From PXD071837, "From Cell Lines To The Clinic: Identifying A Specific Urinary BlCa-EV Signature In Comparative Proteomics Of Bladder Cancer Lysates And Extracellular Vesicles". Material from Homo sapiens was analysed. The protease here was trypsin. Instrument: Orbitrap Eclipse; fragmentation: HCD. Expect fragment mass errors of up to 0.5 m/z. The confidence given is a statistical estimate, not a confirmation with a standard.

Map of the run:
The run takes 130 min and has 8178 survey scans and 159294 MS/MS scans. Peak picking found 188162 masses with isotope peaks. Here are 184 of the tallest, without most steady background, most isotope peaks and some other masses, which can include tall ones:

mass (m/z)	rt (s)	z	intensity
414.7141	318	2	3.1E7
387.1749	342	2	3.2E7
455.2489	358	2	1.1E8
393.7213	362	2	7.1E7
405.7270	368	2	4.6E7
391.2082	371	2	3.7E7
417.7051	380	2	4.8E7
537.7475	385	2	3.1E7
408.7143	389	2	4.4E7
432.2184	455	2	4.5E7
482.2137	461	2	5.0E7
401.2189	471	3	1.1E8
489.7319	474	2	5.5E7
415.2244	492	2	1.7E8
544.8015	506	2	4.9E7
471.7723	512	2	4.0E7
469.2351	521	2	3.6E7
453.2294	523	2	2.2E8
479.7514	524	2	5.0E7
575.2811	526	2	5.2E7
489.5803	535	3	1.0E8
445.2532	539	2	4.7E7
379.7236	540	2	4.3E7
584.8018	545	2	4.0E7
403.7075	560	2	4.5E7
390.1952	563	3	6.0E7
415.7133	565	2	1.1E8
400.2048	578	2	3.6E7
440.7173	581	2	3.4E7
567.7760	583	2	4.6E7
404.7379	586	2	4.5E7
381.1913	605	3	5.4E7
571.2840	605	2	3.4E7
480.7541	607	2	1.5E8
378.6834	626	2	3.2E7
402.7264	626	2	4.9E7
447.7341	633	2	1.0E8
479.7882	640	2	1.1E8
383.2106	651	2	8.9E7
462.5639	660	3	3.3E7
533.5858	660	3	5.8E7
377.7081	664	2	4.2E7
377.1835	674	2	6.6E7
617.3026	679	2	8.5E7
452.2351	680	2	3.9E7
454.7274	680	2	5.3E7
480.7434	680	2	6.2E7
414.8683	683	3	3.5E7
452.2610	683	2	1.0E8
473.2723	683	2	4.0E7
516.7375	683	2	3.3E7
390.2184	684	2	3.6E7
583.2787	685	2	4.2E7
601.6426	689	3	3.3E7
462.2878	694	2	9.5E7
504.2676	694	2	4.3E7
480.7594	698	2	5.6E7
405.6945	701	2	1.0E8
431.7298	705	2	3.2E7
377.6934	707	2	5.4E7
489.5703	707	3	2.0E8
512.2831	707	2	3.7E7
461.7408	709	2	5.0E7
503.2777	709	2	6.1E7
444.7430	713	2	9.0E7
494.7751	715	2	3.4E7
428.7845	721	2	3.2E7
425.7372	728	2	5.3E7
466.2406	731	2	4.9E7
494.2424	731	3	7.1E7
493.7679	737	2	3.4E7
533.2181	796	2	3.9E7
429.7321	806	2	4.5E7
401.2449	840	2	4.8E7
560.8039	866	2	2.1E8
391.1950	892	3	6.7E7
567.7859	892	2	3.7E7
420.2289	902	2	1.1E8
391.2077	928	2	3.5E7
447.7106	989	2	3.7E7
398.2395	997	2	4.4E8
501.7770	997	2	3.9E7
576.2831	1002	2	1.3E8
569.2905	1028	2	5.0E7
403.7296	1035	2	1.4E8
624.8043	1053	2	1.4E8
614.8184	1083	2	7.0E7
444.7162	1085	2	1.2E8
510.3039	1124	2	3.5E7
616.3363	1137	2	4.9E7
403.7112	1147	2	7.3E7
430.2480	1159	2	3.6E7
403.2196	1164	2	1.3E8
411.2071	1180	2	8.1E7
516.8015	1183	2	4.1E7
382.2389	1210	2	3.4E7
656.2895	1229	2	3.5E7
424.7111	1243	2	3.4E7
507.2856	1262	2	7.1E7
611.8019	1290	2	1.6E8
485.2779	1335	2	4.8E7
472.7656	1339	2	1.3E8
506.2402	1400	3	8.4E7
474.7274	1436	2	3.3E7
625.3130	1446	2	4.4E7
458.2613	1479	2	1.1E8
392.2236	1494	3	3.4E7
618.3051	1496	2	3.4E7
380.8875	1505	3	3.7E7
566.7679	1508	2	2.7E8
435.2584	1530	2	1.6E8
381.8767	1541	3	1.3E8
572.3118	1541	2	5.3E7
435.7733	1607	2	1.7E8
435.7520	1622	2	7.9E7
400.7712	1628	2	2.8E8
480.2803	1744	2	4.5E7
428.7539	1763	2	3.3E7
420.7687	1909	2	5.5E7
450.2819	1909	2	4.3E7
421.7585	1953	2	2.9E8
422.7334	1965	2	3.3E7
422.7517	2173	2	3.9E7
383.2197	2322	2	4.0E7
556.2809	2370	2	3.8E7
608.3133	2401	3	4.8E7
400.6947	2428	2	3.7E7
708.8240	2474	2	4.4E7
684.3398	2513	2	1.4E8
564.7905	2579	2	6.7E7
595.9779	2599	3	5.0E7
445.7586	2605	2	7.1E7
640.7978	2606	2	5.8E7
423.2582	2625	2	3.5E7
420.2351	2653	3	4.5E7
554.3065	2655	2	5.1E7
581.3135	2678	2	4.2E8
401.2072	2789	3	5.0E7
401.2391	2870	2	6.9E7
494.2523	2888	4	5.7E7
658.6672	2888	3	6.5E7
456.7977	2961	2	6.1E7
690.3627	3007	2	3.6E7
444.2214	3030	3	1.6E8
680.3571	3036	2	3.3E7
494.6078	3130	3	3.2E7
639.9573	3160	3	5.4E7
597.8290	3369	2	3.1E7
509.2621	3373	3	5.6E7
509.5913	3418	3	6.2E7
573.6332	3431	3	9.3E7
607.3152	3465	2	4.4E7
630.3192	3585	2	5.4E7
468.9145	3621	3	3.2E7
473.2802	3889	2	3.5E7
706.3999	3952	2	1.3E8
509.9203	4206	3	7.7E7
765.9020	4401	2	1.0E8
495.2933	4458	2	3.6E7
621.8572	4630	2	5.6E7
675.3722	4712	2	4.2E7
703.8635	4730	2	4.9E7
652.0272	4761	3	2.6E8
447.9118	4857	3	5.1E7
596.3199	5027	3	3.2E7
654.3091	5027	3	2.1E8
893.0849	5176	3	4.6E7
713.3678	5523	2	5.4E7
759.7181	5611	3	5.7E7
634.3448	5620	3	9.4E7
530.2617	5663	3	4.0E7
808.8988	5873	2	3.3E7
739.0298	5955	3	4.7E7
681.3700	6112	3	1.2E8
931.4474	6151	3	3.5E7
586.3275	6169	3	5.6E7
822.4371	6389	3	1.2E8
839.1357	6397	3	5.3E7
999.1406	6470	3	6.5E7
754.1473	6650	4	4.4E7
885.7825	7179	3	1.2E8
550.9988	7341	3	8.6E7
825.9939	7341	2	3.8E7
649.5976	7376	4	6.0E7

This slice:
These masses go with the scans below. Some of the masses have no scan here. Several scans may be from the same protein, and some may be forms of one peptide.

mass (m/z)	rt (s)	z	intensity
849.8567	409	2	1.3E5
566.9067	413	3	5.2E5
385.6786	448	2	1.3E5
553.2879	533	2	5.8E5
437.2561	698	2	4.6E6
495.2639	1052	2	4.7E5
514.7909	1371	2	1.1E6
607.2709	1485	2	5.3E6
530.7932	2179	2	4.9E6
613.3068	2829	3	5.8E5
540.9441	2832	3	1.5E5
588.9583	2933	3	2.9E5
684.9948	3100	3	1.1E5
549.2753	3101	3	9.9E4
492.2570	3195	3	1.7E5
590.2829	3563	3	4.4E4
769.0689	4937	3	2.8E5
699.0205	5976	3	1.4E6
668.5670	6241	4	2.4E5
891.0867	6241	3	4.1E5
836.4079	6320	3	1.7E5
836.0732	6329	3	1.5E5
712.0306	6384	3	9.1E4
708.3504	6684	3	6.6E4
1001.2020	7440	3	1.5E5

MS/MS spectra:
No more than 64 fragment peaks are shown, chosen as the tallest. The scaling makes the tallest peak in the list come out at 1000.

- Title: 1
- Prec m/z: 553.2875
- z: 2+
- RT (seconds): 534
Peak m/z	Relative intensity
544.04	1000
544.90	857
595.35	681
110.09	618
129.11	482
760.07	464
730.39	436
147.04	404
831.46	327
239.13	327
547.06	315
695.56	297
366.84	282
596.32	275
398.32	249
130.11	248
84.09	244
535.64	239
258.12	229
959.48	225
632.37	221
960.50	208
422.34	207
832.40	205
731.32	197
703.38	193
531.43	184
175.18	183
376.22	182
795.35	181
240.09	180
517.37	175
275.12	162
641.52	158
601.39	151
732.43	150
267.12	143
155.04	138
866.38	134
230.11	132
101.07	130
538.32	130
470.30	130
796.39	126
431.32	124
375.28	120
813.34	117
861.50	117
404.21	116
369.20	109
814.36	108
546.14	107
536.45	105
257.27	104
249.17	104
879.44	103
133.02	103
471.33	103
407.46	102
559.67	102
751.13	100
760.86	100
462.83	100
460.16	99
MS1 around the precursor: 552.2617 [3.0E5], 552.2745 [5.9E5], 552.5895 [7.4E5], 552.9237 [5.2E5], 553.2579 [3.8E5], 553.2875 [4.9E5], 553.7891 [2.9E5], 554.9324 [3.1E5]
Proposed sequence: RIAEMETQK (99%)
Peak assignments:
ion	m/z
a1	129.11
y1	147.04
y2-H2O	257.27
y2-NH3	258.12
y2	275.12
y3	376.22
b4	470.30
parent-H2O²⁺	544.04
b5	601.39
b6	730.39
b6+i	731.32
b7-H2O	813.34
b7	831.46
b7+i	832.40
b8	959.48

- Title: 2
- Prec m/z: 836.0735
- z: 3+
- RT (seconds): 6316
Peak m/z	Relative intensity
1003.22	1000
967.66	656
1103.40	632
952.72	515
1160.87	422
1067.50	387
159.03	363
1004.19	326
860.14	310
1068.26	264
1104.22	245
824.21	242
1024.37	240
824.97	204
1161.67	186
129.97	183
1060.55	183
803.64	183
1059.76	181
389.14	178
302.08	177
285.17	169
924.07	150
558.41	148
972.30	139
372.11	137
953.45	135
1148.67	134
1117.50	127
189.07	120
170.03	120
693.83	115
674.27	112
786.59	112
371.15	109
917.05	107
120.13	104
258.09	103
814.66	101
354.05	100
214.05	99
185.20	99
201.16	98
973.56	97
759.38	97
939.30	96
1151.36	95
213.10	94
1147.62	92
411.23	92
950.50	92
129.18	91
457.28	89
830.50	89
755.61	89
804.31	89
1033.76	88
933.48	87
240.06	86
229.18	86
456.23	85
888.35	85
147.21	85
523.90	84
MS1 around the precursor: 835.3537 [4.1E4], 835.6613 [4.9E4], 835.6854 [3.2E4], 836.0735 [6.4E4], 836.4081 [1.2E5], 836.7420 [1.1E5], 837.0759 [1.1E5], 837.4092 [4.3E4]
Proposed sequence: WDSLTGQLSDRC[Carbamidomethyl]DWIDQAIVK (99%)
Peak assignments:
ion	m/z
y1-NH3	129.97
y1	147.21
imm. W	159.03
y2-NH3	229.18
b2	302.08
b3-H2O	371.15
b3	389.14
y5	558.41
y7	786.59
y13²⁺	803.64
y14²⁺	860.14
y15²⁺	924.07
y16²⁺	952.72
y17²⁺	1003.22
y18²⁺	1059.76
b10 or y19²⁺	1103.40
y20²⁺	1160.87

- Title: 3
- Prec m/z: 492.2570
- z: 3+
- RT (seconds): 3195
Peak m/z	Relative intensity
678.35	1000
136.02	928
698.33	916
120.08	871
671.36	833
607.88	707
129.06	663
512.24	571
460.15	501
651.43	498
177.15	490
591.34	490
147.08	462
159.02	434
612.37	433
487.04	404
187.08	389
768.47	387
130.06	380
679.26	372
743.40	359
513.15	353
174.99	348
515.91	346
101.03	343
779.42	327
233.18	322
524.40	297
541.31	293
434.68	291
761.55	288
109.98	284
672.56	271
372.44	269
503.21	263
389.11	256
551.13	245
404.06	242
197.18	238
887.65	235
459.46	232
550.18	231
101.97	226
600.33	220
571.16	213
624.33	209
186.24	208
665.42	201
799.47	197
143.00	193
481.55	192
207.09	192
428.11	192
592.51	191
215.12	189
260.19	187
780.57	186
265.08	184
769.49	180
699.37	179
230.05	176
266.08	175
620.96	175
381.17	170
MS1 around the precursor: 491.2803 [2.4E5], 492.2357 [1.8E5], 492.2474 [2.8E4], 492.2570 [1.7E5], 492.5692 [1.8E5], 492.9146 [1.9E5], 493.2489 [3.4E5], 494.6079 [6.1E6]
Proposed sequence: QVTDLGDSGVWGLK (85%); else none of these (15%)
Peak assignments:
ion	m/z
a1	101.03
y1-H2O	129.06
y1	147.08
imm. W	159.02
y2	260.19
y9²⁺	460.15
b10²⁺	487.04
y4	503.21
y12²⁺	624.33

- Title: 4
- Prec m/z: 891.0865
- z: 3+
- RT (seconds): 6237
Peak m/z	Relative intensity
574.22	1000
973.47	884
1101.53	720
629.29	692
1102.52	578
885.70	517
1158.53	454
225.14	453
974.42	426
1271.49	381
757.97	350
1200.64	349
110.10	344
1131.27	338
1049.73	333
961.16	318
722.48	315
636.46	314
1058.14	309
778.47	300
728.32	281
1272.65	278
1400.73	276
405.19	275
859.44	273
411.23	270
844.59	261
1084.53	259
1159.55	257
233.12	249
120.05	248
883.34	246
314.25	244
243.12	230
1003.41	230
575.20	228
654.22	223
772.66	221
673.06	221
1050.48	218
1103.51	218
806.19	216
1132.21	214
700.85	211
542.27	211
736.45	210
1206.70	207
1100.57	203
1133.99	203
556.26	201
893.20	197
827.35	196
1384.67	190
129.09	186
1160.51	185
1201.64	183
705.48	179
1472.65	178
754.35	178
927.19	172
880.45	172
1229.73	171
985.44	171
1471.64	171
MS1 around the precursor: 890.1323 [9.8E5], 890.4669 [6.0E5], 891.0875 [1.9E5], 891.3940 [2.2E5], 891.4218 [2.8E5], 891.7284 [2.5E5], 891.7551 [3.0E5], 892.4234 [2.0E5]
Proposed sequence: HSSVYPTQEELEAVQNMVSHTER (99%)
Peak assignments:
ion	m/z
imm. H	110.10
b2	225.14
y3	405.19
b4	411.23
y4	542.27
b5-H2O	556.26
b5	574.22
b5+i	575.20
y5	629.29
y11²⁺ or b11²⁺	636.46
y12²⁺ or b12²⁺	700.85
y6	728.32
b13²⁺	736.45
b7-H2O	754.35
y7	859.44
b8-NH3	883.34
y8	973.47
y8+i	974.42
y18²⁺	1049.73
y9-NH3	1084.53
y9	1101.53
y9+i	1102.52
y19²⁺	1131.27
b20²⁺	1133.99
b10	1158.53
b10+i	1159.55
y10	1200.64
y10+i	1201.64
y11 or b11	1271.49
y12 or b12	1400.73
b13	1471.64
b13+i	1472.65

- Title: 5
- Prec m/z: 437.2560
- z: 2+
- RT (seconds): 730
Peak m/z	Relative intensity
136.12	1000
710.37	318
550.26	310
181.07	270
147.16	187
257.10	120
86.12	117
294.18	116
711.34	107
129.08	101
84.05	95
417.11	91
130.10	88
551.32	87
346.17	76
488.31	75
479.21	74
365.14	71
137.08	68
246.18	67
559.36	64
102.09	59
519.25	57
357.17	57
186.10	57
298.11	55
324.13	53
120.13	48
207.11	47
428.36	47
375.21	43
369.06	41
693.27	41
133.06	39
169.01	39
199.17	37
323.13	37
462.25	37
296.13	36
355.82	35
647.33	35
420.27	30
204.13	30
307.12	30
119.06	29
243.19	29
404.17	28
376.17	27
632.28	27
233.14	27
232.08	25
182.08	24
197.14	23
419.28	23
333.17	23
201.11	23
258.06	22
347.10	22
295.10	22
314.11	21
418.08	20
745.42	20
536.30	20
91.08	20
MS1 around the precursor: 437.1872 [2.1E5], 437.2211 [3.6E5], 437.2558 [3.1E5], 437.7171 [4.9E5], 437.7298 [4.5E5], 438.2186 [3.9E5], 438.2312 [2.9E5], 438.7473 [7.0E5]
Proposed sequence: AGKELEVK (90%); else QEKLVEK (5%)
Different peptides fit this precursor.
Peak assignments for the leading candidate:
ion	m/z
imm. L/I	86.12
b2	129.08
y1	147.16
y2	246.18
b3	257.10
y3-H2O	357.17
y3	375.21
y4	488.31
b7-NH3	710.37
b7-NH3+i	711.34
y6	745.42

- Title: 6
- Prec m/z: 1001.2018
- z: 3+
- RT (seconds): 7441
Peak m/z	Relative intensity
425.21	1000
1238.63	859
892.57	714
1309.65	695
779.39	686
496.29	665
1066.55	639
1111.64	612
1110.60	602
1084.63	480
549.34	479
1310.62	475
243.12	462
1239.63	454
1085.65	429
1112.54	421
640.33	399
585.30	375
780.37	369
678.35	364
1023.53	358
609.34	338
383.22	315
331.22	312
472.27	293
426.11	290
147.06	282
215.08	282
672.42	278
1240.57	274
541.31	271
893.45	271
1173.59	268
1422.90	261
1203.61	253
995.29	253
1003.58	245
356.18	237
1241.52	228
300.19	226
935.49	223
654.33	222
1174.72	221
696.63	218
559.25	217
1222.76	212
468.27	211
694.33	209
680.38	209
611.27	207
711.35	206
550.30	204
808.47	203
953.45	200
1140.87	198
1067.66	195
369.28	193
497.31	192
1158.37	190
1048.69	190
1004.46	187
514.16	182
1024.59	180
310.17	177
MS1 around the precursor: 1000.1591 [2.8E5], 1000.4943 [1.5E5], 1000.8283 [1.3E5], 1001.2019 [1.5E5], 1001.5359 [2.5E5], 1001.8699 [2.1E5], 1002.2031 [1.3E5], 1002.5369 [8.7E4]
Proposed sequence: EIISAASPTTIPVLDALAQSMITESMAIK (99%)
Peak assignments:
ion	m/z
y1	147.06
a2	215.08
b2	243.12
y3	331.22
b3	356.18
b4-H2O	425.21
b4-H2O+i	426.11
b5-H2O	496.29
b5-H2O+i	497.31
b5	514.16
y5	549.34
y5+i	550.30
b6	585.30
b7-H2O	654.33
b7	672.42
y6	678.35
y7	779.39
y7+i	780.37
y8	892.57
y8+i	893.45
b10-H2O	953.45
parent-H2O³⁺	995.29
y9	1023.53
y9+i	1024.59
y20²⁺	1066.55
b11	1084.63
y10	1110.60
y11	1238.63
y11+i	1239.63
y12	1309.65
y12+i	1310.62

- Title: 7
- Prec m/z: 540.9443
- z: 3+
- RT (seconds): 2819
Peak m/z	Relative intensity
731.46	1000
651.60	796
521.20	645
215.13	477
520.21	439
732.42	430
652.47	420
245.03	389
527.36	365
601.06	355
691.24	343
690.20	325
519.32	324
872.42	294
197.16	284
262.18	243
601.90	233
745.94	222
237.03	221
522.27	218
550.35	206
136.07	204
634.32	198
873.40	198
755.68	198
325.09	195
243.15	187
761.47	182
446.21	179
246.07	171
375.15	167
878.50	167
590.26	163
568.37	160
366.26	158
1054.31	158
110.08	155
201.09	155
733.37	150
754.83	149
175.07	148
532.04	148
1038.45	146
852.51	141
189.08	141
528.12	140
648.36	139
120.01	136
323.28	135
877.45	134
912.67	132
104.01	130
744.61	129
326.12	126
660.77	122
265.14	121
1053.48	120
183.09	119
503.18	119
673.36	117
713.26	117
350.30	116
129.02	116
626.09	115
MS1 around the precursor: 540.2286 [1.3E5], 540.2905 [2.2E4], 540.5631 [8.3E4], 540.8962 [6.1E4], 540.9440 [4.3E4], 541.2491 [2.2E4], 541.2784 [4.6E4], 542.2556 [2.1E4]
Proposed sequence: ELSTHPPQPLSMQR (99%)
Peak assignments:
ion	m/z
imm. M	104.01
imm. H	110.08
y1	175.07
a2	215.13
b2	243.15
y6²⁺	366.26
b8²⁺	446.21
y4-H2O	503.18
y4	521.20
y4+i	522.27
y9²⁺	527.36
b5	568.37
y5	634.32
y12²⁺	690.20
y6	731.46
y6+i	732.42
b8-H2O	872.42
b8-H2O+i	873.40
y9	1053.48

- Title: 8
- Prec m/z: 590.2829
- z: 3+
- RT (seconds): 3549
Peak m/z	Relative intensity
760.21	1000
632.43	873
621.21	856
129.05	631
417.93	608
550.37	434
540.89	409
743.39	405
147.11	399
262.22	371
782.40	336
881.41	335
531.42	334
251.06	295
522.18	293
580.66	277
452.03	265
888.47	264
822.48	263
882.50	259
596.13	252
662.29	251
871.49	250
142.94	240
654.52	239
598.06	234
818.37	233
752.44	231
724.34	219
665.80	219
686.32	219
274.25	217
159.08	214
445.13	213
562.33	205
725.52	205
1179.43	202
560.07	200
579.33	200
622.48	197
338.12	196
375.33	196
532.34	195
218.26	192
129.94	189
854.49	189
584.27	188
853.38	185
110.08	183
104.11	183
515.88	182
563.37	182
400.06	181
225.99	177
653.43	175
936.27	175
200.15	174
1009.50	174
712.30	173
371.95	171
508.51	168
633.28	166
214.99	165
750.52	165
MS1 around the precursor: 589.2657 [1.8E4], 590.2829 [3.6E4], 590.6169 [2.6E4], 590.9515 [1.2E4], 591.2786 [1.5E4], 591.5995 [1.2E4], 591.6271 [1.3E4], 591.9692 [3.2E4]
Proposed sequence: LHSTHEELC[Carbamidomethyl]TWLDK (99%)
Peak assignments:
ion	m/z
imm. H	110.08
y1-H2O	129.05
y1	147.11
imm. W	159.08
b2	251.06
y2	262.22
b3	338.12
y3	375.33
b7²⁺	417.93
y5	662.29
y10²⁺	665.80
y12²⁺	760.21
y6	822.48

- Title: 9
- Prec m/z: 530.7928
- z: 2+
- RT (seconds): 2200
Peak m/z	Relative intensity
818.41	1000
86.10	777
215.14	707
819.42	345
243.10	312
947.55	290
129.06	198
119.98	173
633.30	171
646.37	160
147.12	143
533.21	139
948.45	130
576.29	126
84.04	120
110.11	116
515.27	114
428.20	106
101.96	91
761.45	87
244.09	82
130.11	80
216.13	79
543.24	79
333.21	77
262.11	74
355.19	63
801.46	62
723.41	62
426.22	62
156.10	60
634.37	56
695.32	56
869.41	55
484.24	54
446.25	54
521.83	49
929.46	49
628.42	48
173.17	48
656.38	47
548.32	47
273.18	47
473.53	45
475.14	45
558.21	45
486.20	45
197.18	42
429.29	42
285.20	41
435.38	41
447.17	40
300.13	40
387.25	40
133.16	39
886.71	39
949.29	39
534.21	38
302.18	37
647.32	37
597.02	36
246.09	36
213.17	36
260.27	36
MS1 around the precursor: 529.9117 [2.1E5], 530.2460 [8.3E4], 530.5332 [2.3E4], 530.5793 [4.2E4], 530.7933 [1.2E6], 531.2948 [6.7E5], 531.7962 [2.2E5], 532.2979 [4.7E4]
Proposed sequence: no confident match

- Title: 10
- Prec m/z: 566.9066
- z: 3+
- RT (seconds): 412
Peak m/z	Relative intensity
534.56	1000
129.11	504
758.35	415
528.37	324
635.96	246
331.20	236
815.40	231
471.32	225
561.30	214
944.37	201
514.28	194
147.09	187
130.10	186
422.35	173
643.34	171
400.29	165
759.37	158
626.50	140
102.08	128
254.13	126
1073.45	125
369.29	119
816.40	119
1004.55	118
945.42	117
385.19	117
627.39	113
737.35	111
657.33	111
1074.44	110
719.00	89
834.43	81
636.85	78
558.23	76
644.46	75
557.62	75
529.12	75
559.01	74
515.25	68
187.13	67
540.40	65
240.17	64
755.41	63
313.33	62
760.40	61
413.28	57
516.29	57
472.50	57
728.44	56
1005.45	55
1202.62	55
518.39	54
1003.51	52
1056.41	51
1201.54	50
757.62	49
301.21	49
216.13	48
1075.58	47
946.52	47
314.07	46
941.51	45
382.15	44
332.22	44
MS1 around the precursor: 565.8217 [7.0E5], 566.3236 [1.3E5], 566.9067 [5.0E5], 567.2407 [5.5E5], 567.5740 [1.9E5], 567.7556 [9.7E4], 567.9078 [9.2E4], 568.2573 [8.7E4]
Proposed sequence: RPMEEDGEEKS[Phospho]PSK (95%)
Peak assignments:
ion	m/z
a1 or y1-H2O	129.11
y1	147.09
y2-H2O	216.13
b2	254.13
y3	331.20
b3	385.19
y4-H3PO4	400.29
y8-H3PO4²⁺	422.35
y8²⁺	471.32
b4	514.28
b4+i	515.25
y5-H3PO4 or b9-H2O²⁺	528.37
parent-H3PO4³⁺	534.56
parent-H2O³⁺	561.30
b11-H3PO4²⁺	635.96
b5	643.34
b5+i	644.46
y6-H3PO4	657.33
y6-H2O	737.35
y6	755.41
b6	758.35
b6+i	759.37
b7	815.40
b7+i	816.40
y8	941.51
b8	944.37
b8+i	945.42
y9	1056.41
b9	1073.45
b10	1201.54

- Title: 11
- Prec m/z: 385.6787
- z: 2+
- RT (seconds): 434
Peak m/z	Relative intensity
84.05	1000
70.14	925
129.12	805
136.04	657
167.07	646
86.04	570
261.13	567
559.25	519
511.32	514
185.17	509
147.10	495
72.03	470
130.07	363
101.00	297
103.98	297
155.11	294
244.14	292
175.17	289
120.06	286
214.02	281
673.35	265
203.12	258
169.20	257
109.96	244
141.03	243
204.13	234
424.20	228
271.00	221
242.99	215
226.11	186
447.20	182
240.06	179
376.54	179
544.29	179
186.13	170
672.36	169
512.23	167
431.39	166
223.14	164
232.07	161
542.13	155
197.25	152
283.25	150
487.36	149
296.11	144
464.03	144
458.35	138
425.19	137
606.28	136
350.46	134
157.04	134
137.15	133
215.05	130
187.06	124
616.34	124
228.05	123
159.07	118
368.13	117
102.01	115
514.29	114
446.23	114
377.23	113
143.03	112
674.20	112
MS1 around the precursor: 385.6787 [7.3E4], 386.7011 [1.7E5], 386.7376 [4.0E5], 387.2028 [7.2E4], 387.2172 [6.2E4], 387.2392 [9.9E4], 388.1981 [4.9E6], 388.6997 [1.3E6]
Proposed sequence: QMSYGGK (99%)
Peak assignments:
ion	m/z
a1	101.00
imm. M	103.98
y1-H2O	129.12
imm. Y	136.04
y1	147.10
a2	232.07
b2-NH3 or y3-H2O	242.99
y3-NH3	244.14
y3	261.13
y4	424.20
y5	511.32
y5+i	512.23
b6-H2O	606.28

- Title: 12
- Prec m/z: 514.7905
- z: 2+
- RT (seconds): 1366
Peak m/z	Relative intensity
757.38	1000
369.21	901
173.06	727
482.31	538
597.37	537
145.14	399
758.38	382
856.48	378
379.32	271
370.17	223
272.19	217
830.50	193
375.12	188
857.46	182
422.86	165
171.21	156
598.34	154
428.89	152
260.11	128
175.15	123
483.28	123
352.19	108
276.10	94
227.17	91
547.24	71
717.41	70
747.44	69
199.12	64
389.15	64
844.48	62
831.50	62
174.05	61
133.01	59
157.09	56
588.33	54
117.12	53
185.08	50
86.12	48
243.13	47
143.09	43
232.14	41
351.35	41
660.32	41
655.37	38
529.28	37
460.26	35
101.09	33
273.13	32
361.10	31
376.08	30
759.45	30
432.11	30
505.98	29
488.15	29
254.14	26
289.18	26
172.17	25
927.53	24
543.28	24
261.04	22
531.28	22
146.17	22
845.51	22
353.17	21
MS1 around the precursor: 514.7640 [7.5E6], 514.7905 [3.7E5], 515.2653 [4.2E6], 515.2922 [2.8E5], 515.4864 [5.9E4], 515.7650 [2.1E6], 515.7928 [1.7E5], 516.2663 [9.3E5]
Proposed sequence: AISIPDSLGR (35%); else ALSIPDSLGR (35%); else AISPIDSLGR (25%)
Peak assignments for the leading candidate:
ion	m/z
imm. L/I	86.12
y1	175.15
b2	185.08
y2	232.14
b3-H2O	254.14
b3	272.19
y7²⁺	379.32
y8²⁺	422.86
b5	482.31
b5+i	483.28
y5-H2O	529.28
y5	547.24
b6	597.37
b6+i	598.34
y7	757.38
y7+i	758.38
y8	844.48
y8+i	845.51

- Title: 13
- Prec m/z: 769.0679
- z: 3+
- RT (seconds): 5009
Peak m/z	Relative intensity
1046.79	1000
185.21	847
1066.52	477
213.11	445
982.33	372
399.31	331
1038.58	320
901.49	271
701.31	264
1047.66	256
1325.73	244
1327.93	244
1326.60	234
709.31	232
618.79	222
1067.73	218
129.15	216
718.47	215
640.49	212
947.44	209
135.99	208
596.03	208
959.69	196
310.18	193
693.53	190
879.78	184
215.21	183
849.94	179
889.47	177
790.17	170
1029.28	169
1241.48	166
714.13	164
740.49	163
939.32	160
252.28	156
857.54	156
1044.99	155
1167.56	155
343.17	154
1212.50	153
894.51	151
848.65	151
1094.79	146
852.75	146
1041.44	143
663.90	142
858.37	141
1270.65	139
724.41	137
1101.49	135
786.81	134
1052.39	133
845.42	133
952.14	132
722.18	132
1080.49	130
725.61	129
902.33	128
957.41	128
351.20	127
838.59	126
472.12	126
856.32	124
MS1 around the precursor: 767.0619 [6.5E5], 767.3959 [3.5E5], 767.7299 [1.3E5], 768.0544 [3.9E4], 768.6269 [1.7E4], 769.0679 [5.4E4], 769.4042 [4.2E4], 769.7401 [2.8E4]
Proposed sequence: unknown

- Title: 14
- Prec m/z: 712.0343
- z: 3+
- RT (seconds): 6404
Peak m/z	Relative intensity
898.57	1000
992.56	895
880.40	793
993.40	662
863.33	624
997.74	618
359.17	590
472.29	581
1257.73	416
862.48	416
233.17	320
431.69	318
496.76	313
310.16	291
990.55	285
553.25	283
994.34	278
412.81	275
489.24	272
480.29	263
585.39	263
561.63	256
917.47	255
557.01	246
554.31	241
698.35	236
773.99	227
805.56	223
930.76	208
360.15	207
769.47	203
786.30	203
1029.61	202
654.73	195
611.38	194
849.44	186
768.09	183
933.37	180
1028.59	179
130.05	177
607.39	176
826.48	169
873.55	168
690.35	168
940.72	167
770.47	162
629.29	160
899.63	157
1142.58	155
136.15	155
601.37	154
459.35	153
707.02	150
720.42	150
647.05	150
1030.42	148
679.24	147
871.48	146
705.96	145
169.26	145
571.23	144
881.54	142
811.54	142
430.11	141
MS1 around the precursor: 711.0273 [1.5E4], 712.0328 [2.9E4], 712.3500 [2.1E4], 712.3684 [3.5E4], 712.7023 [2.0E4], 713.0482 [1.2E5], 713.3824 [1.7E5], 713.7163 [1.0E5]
Proposed sequence: EFLPTSWSPVGAGPTPSLYK (90%)
Peak assignments:
ion	m/z
y1-NH3	130.05
imm. Y	136.15
y2	310.16
y8²⁺ or b7²⁺	431.69
b11²⁺	601.37
y5	607.39
y6-H2O	690.35
y15²⁺	773.99
y7	805.56
y8	862.48
y9	933.37
y10	990.55

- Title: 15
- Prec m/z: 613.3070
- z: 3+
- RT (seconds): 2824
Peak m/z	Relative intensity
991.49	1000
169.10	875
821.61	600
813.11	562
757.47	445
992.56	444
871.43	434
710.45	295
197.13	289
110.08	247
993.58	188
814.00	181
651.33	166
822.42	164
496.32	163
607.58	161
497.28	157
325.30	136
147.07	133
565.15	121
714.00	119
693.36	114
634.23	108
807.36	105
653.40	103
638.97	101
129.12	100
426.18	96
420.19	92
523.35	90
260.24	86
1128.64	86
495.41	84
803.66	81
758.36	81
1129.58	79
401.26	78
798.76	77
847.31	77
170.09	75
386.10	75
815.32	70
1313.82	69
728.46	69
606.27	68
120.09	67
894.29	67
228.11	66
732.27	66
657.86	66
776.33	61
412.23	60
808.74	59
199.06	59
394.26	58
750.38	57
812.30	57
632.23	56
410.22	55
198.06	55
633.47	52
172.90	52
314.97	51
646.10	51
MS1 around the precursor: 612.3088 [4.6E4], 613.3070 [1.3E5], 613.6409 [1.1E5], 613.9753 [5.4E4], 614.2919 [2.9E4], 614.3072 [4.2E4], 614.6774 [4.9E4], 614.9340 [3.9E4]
Proposed sequence: PVQSINAHPSNC[Carbamidomethyl]IC[Carbamidomethyl]IK (90%)
Peak assignments:
ion	m/z
imm. H	110.08
y1-H2O	129.12
y1	147.07
a2	169.10
b2	197.13
y2	260.24
b3	325.30
b4-H2O	394.26
b4	412.23
y3	420.19
y8²⁺	496.32
parent-H2O³⁺	607.58
b12²⁺	653.40
y5	693.36
b7	710.45
y12²⁺	714.00
y13²⁺	757.47
y6	807.36
y14²⁺	821.61
b8	847.31
y7	894.29
y8	991.49
y8+i	992.56
y9	1128.64

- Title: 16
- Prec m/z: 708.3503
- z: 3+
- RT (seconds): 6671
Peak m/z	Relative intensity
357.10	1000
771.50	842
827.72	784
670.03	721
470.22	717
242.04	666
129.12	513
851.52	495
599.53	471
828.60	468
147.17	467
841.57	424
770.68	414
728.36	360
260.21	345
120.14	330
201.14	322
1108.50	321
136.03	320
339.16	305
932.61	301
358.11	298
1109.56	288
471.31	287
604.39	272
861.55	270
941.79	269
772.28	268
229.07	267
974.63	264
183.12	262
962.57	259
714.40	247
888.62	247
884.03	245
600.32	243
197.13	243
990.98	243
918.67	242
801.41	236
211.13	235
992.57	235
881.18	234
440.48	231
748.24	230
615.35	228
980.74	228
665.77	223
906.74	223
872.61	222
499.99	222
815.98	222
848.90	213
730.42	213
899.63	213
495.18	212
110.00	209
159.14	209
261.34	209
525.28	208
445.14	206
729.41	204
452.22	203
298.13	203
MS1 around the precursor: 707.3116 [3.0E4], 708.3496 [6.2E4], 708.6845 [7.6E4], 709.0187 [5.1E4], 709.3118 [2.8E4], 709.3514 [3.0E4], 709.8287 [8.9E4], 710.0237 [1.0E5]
Proposed sequence: [Formyl]-NVDLLSDMVQEHDEPILK (85%); else none of these (15%)
Peak assignments:
ion	m/z
imm. H	110.00
y1-H2O	129.12
y1	147.17
b2	242.04
y2	260.21
b3-H2O	339.16
b3	357.10
b3+i	358.11
b4-H2O or y4-H2O	452.22
y4 or b4	470.22
y5	599.53
y10²⁺	604.39
y11²⁺	670.03
y6	714.40
y13²⁺	770.68
y14²⁺ or b14²⁺	827.72
y7	851.52
y15²⁺	884.03
b16²⁺	932.61
y16²⁺	941.79
y8-H2O	962.57
y17²⁺	990.98
y9	1108.50

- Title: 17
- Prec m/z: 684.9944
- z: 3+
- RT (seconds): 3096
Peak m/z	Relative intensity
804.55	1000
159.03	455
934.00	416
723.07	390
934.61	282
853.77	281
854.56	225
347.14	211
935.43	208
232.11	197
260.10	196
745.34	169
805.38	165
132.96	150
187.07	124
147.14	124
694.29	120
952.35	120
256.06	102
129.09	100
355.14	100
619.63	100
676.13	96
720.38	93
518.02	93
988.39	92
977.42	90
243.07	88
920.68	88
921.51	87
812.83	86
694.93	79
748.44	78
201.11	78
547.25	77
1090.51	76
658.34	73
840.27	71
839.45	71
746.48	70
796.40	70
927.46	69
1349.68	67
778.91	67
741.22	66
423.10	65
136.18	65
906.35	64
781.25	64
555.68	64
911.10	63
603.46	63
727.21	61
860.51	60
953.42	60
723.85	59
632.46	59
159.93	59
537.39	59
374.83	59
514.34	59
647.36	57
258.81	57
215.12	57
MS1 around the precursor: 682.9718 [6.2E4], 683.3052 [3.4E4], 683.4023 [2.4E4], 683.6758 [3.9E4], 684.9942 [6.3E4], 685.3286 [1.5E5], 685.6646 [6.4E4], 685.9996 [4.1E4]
Proposed sequence: SVC[Carbamidomethyl]VYGGGNRDEQIEELK (99%)
Peak assignments:
ion	m/z
y1-H2O	129.09
imm. Y	136.18
y1	147.14
a2	159.03
b2	187.07
y2-NH3	243.07
y2	260.10
b3	347.14
y4	518.02
y12²⁺	694.29
y13²⁺ or b7	723.07
y14²⁺	804.55
y15²⁺	853.77
y16²⁺	934.00

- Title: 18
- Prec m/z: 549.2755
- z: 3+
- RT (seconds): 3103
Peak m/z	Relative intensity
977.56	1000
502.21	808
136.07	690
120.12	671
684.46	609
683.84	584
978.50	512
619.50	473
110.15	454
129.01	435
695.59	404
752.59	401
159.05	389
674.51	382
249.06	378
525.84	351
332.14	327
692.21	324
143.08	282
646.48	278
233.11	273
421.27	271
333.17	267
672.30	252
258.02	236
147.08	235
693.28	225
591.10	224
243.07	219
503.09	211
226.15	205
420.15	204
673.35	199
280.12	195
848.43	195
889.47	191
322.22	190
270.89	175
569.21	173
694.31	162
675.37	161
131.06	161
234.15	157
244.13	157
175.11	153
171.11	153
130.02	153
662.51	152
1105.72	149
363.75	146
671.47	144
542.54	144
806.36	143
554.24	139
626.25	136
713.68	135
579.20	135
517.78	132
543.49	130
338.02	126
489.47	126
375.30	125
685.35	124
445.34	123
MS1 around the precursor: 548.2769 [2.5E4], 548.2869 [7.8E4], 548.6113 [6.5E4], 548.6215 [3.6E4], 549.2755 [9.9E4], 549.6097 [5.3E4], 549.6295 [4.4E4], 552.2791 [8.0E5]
Proposed sequence: AAHEGLIDRETMFR (99%)
Peak assignments:
ion	m/z
imm. H	110.15
imm. F	120.12
b2	143.08
y1	175.11
b3	280.12
y2	322.22
y12³⁺	502.21
y13³⁺	525.84
y4	554.24
b6	579.20
y9²⁺	591.10
y10²⁺	619.50
y11²⁺	683.84
b7	692.21
y12²⁺	752.59

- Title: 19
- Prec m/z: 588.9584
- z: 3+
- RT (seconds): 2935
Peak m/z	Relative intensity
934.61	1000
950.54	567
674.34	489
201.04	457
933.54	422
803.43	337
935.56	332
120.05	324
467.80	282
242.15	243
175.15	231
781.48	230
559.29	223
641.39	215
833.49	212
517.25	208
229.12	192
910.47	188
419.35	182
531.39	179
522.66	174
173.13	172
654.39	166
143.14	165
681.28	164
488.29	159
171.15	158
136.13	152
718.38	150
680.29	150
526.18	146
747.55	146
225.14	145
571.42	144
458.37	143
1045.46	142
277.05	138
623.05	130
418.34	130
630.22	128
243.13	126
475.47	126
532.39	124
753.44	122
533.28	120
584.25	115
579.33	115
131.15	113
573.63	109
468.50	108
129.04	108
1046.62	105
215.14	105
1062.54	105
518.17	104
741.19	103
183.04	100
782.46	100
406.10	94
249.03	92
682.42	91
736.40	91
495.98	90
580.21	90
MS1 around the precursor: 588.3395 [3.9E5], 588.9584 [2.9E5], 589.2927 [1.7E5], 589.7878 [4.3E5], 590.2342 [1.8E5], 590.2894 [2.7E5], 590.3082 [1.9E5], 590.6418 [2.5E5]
Proposed sequence: VANPSGNLTETYVQDR via the M+1 peak (90%)
Peak assignments:
ion	m/z
imm. Y	136.13
a2 or b3²⁺	143.14
b2	171.15
y1	175.15
y3	418.34
y4	517.25
b6	526.18
y5	680.29
b8	753.44
y6	781.48
y6+i	782.46
y7	910.47

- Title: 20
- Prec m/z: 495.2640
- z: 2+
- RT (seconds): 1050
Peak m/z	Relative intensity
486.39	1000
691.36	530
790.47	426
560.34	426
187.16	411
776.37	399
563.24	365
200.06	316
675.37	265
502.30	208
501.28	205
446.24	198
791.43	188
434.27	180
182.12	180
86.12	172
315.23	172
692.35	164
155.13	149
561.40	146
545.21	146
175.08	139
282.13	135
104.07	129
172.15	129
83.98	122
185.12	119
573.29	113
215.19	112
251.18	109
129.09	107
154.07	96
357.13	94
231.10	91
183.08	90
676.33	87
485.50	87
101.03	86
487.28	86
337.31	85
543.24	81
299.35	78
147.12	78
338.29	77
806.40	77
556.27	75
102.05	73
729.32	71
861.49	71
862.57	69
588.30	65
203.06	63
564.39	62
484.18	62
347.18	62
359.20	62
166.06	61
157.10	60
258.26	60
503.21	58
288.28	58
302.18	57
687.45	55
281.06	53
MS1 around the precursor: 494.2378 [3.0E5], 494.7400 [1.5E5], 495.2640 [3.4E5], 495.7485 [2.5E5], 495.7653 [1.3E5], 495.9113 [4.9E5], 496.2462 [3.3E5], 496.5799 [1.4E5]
Proposed sequence: QAVMNSALR (99%)
Peak assignments:
ion	m/z
imm. L/I	86.12
a1	101.03
imm. M	104.07
y1-H2O	157.10
a2	172.15
y1	175.08
b2-H2O	182.12
b2	200.06
b3-H2O	281.06
b3-NH3	282.13
y2	288.28
y3	359.20
y4	446.24
parent-H2O²⁺	486.39
y5-NH3	543.24
y5	560.34
y5+i	561.40
y6	691.36
y6+i	692.35
y7	790.47
y7+i	791.43
y8	861.49

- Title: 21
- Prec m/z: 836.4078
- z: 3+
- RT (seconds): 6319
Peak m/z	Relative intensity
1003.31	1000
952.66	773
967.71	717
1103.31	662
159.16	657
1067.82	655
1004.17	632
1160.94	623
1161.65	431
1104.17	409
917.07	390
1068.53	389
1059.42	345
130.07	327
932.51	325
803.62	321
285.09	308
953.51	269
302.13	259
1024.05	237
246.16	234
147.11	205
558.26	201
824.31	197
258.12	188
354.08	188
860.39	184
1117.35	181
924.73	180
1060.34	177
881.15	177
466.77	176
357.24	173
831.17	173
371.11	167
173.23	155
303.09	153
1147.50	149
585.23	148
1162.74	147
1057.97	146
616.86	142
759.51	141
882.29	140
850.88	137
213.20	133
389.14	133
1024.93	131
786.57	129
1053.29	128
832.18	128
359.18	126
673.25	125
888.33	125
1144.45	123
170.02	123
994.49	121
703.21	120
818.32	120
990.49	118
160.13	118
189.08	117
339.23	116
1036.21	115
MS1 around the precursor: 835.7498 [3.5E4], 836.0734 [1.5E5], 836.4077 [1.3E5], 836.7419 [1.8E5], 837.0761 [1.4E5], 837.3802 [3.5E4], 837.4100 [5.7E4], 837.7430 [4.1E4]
Proposed sequence: WDSLTGQLSDRC[Carbamidomethyl]DWIDQAIVK via the M+1 peak (99%)
Peak assignments:
ion	m/z
y1-NH3	130.07
y1	147.11
imm. W	159.16
y2	246.16
b2	302.13
y3	359.18
b3-H2O	371.11
b3	389.14
y5	558.26
b5-H2O	585.23
y6	673.25
y7	786.57
y13²⁺	803.62
y14²⁺	860.39
y16²⁺	952.66
y17²⁺	1003.31
y18²⁺	1059.42
y19²⁺	1103.31
y20²⁺	1160.94

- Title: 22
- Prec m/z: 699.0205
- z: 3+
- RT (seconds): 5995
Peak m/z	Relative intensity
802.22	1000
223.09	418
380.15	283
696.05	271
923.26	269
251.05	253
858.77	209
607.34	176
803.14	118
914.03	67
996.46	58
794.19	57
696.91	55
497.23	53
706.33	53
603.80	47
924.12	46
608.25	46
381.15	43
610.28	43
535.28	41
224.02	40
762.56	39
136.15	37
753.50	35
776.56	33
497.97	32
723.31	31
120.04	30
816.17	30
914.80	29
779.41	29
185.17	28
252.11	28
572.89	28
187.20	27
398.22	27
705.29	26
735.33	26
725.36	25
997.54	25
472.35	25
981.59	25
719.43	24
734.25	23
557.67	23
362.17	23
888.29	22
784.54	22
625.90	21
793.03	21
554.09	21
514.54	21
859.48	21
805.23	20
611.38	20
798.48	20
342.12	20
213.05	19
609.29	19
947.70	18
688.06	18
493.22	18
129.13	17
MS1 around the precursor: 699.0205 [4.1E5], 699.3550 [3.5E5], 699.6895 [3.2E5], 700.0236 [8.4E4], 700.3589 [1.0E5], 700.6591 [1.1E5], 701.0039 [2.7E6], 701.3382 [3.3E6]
Proposed sequence: SYELPDGQVITIGN[Deamidated]ERFR (90%)
Peak assignments:
ion	m/z
imm. F	120.04
imm. Y	136.15
a2	223.09
b2	251.05
b3	380.15
b3+i	381.15
b4	493.22
y4	607.34
y4+i	608.25
y12²⁺	696.05
y13²⁺	753.50
y6	779.41
y14²⁺	802.22
y15²⁺	858.77
y16²⁺	923.26

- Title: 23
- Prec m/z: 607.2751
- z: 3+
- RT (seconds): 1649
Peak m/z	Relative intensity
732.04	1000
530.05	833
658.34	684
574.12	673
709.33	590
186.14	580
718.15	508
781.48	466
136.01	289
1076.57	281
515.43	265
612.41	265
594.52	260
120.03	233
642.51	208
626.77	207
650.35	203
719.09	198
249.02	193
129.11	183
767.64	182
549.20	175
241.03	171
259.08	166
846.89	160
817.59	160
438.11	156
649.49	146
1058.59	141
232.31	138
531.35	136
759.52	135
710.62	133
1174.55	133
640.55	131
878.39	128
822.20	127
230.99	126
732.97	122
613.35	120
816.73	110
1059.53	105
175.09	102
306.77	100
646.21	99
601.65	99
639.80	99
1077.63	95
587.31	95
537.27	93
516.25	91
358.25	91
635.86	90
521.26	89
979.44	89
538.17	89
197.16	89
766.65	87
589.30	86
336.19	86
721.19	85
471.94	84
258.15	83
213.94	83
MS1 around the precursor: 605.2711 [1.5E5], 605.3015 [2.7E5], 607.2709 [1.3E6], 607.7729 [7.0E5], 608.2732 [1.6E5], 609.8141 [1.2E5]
Proposed sequence: EEVFQEPAEEERDGR (99%)
Peak assignments:
ion	m/z
imm. F	120.03
y1	175.09
y2	232.31
b2-H2O	241.03
b2	259.08
b3	358.25
y9²⁺ or b9²⁺	530.05
y10²⁺	594.52
parent-H2O³⁺	601.65
y11²⁺	658.34
y12²⁺	732.04
y13²⁺	781.48
y9	1058.59

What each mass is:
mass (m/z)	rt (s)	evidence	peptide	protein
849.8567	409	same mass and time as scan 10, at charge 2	RPMEEDGEEKS[Phospho]PSK	ILF3
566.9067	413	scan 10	RPMEEDGEEKS[Phospho]PSK	ILF3
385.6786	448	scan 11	QMSYGGK	RBM7
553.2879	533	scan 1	RIAEMETQK	SMC4
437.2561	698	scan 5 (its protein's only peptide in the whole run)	AGKELEVK	CFAP157 (rests on one peptide)
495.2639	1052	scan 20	QAVMNSALR	RBM7
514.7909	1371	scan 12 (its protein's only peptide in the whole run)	AISIPDSLGR (only a guess)	CAMTA1 (or a close relative), if the peptide is right (rests on one peptide)
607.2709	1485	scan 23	EEVFQEPAEEERDGR	RBM27
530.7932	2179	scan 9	unknown	-
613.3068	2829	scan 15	PVQSINAHPSNC[Carbamidomethyl]IC[Carbamidomethyl]IK	-
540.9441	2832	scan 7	ELSTHPPQPLSMQR	RPAP1
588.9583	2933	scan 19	VANPSGNLTETYVQDR via the M+1 peak	FLNA
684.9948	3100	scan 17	SVC[Carbamidomethyl]VYGGGNRDEQIEELK	DDX43
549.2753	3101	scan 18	AAHEGLIDRETMFR	DST
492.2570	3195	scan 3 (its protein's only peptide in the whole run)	QVTDLGDSGVWGLK	TRIM23 (rests on one peptide)
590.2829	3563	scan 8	LHSTHEELC[Carbamidomethyl]TWLDK	DST
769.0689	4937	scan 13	unknown	-
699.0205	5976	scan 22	SYELPDGQVITIGN[Deamidated]ERFR	ACTG1 (or a close relative)
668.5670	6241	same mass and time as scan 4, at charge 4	HSSVYPTQEELEAVQNMVSHTER	ILF3
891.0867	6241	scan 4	HSSVYPTQEELEAVQNMVSHTER	ILF3
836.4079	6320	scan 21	WDSLTGQLSDRC[Carbamidomethyl]DWIDQAIVK via the M+1 peak	DST
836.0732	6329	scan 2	WDSLTGQLSDRC[Carbamidomethyl]DWIDQAIVK	DST
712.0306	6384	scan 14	EFLPTSWSPVGAGPTPSLYK	RPAP1
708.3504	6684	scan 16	[Formyl]-NVDLLSDMVQEHDEPILK	NAP1L1
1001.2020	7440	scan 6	EIISAASPTTIPVLDALAQSMITESMAIK	DST

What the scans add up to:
- Scans 2, 6, 8, 18 and 21: 4 peptides of Dystonin (DST, Q03001). These scans cover residues 1632-1660, 1761-1774, 4717-4737 and 5724-5737 of its 7570 residues.
- Scans 4 and 10: 2 peptides of Interleukin enhancer-binding factor 3 (ILF3, Q12906). These scans cover residues 18-40 and 372-385 of its 894 residues.
- Scans 7 and 14: 2 peptides of RNA polymerase II-associated protein 1 (RPAP1, Q9BWH6). These scans cover residues 596-615 and 708-721 of its 1393 residues.
- Scans 11 and 20: 2 peptides of RNA-binding protein 7 (RBM7, Q9Y580). These scans cover residues 144-159 of its 266 residues.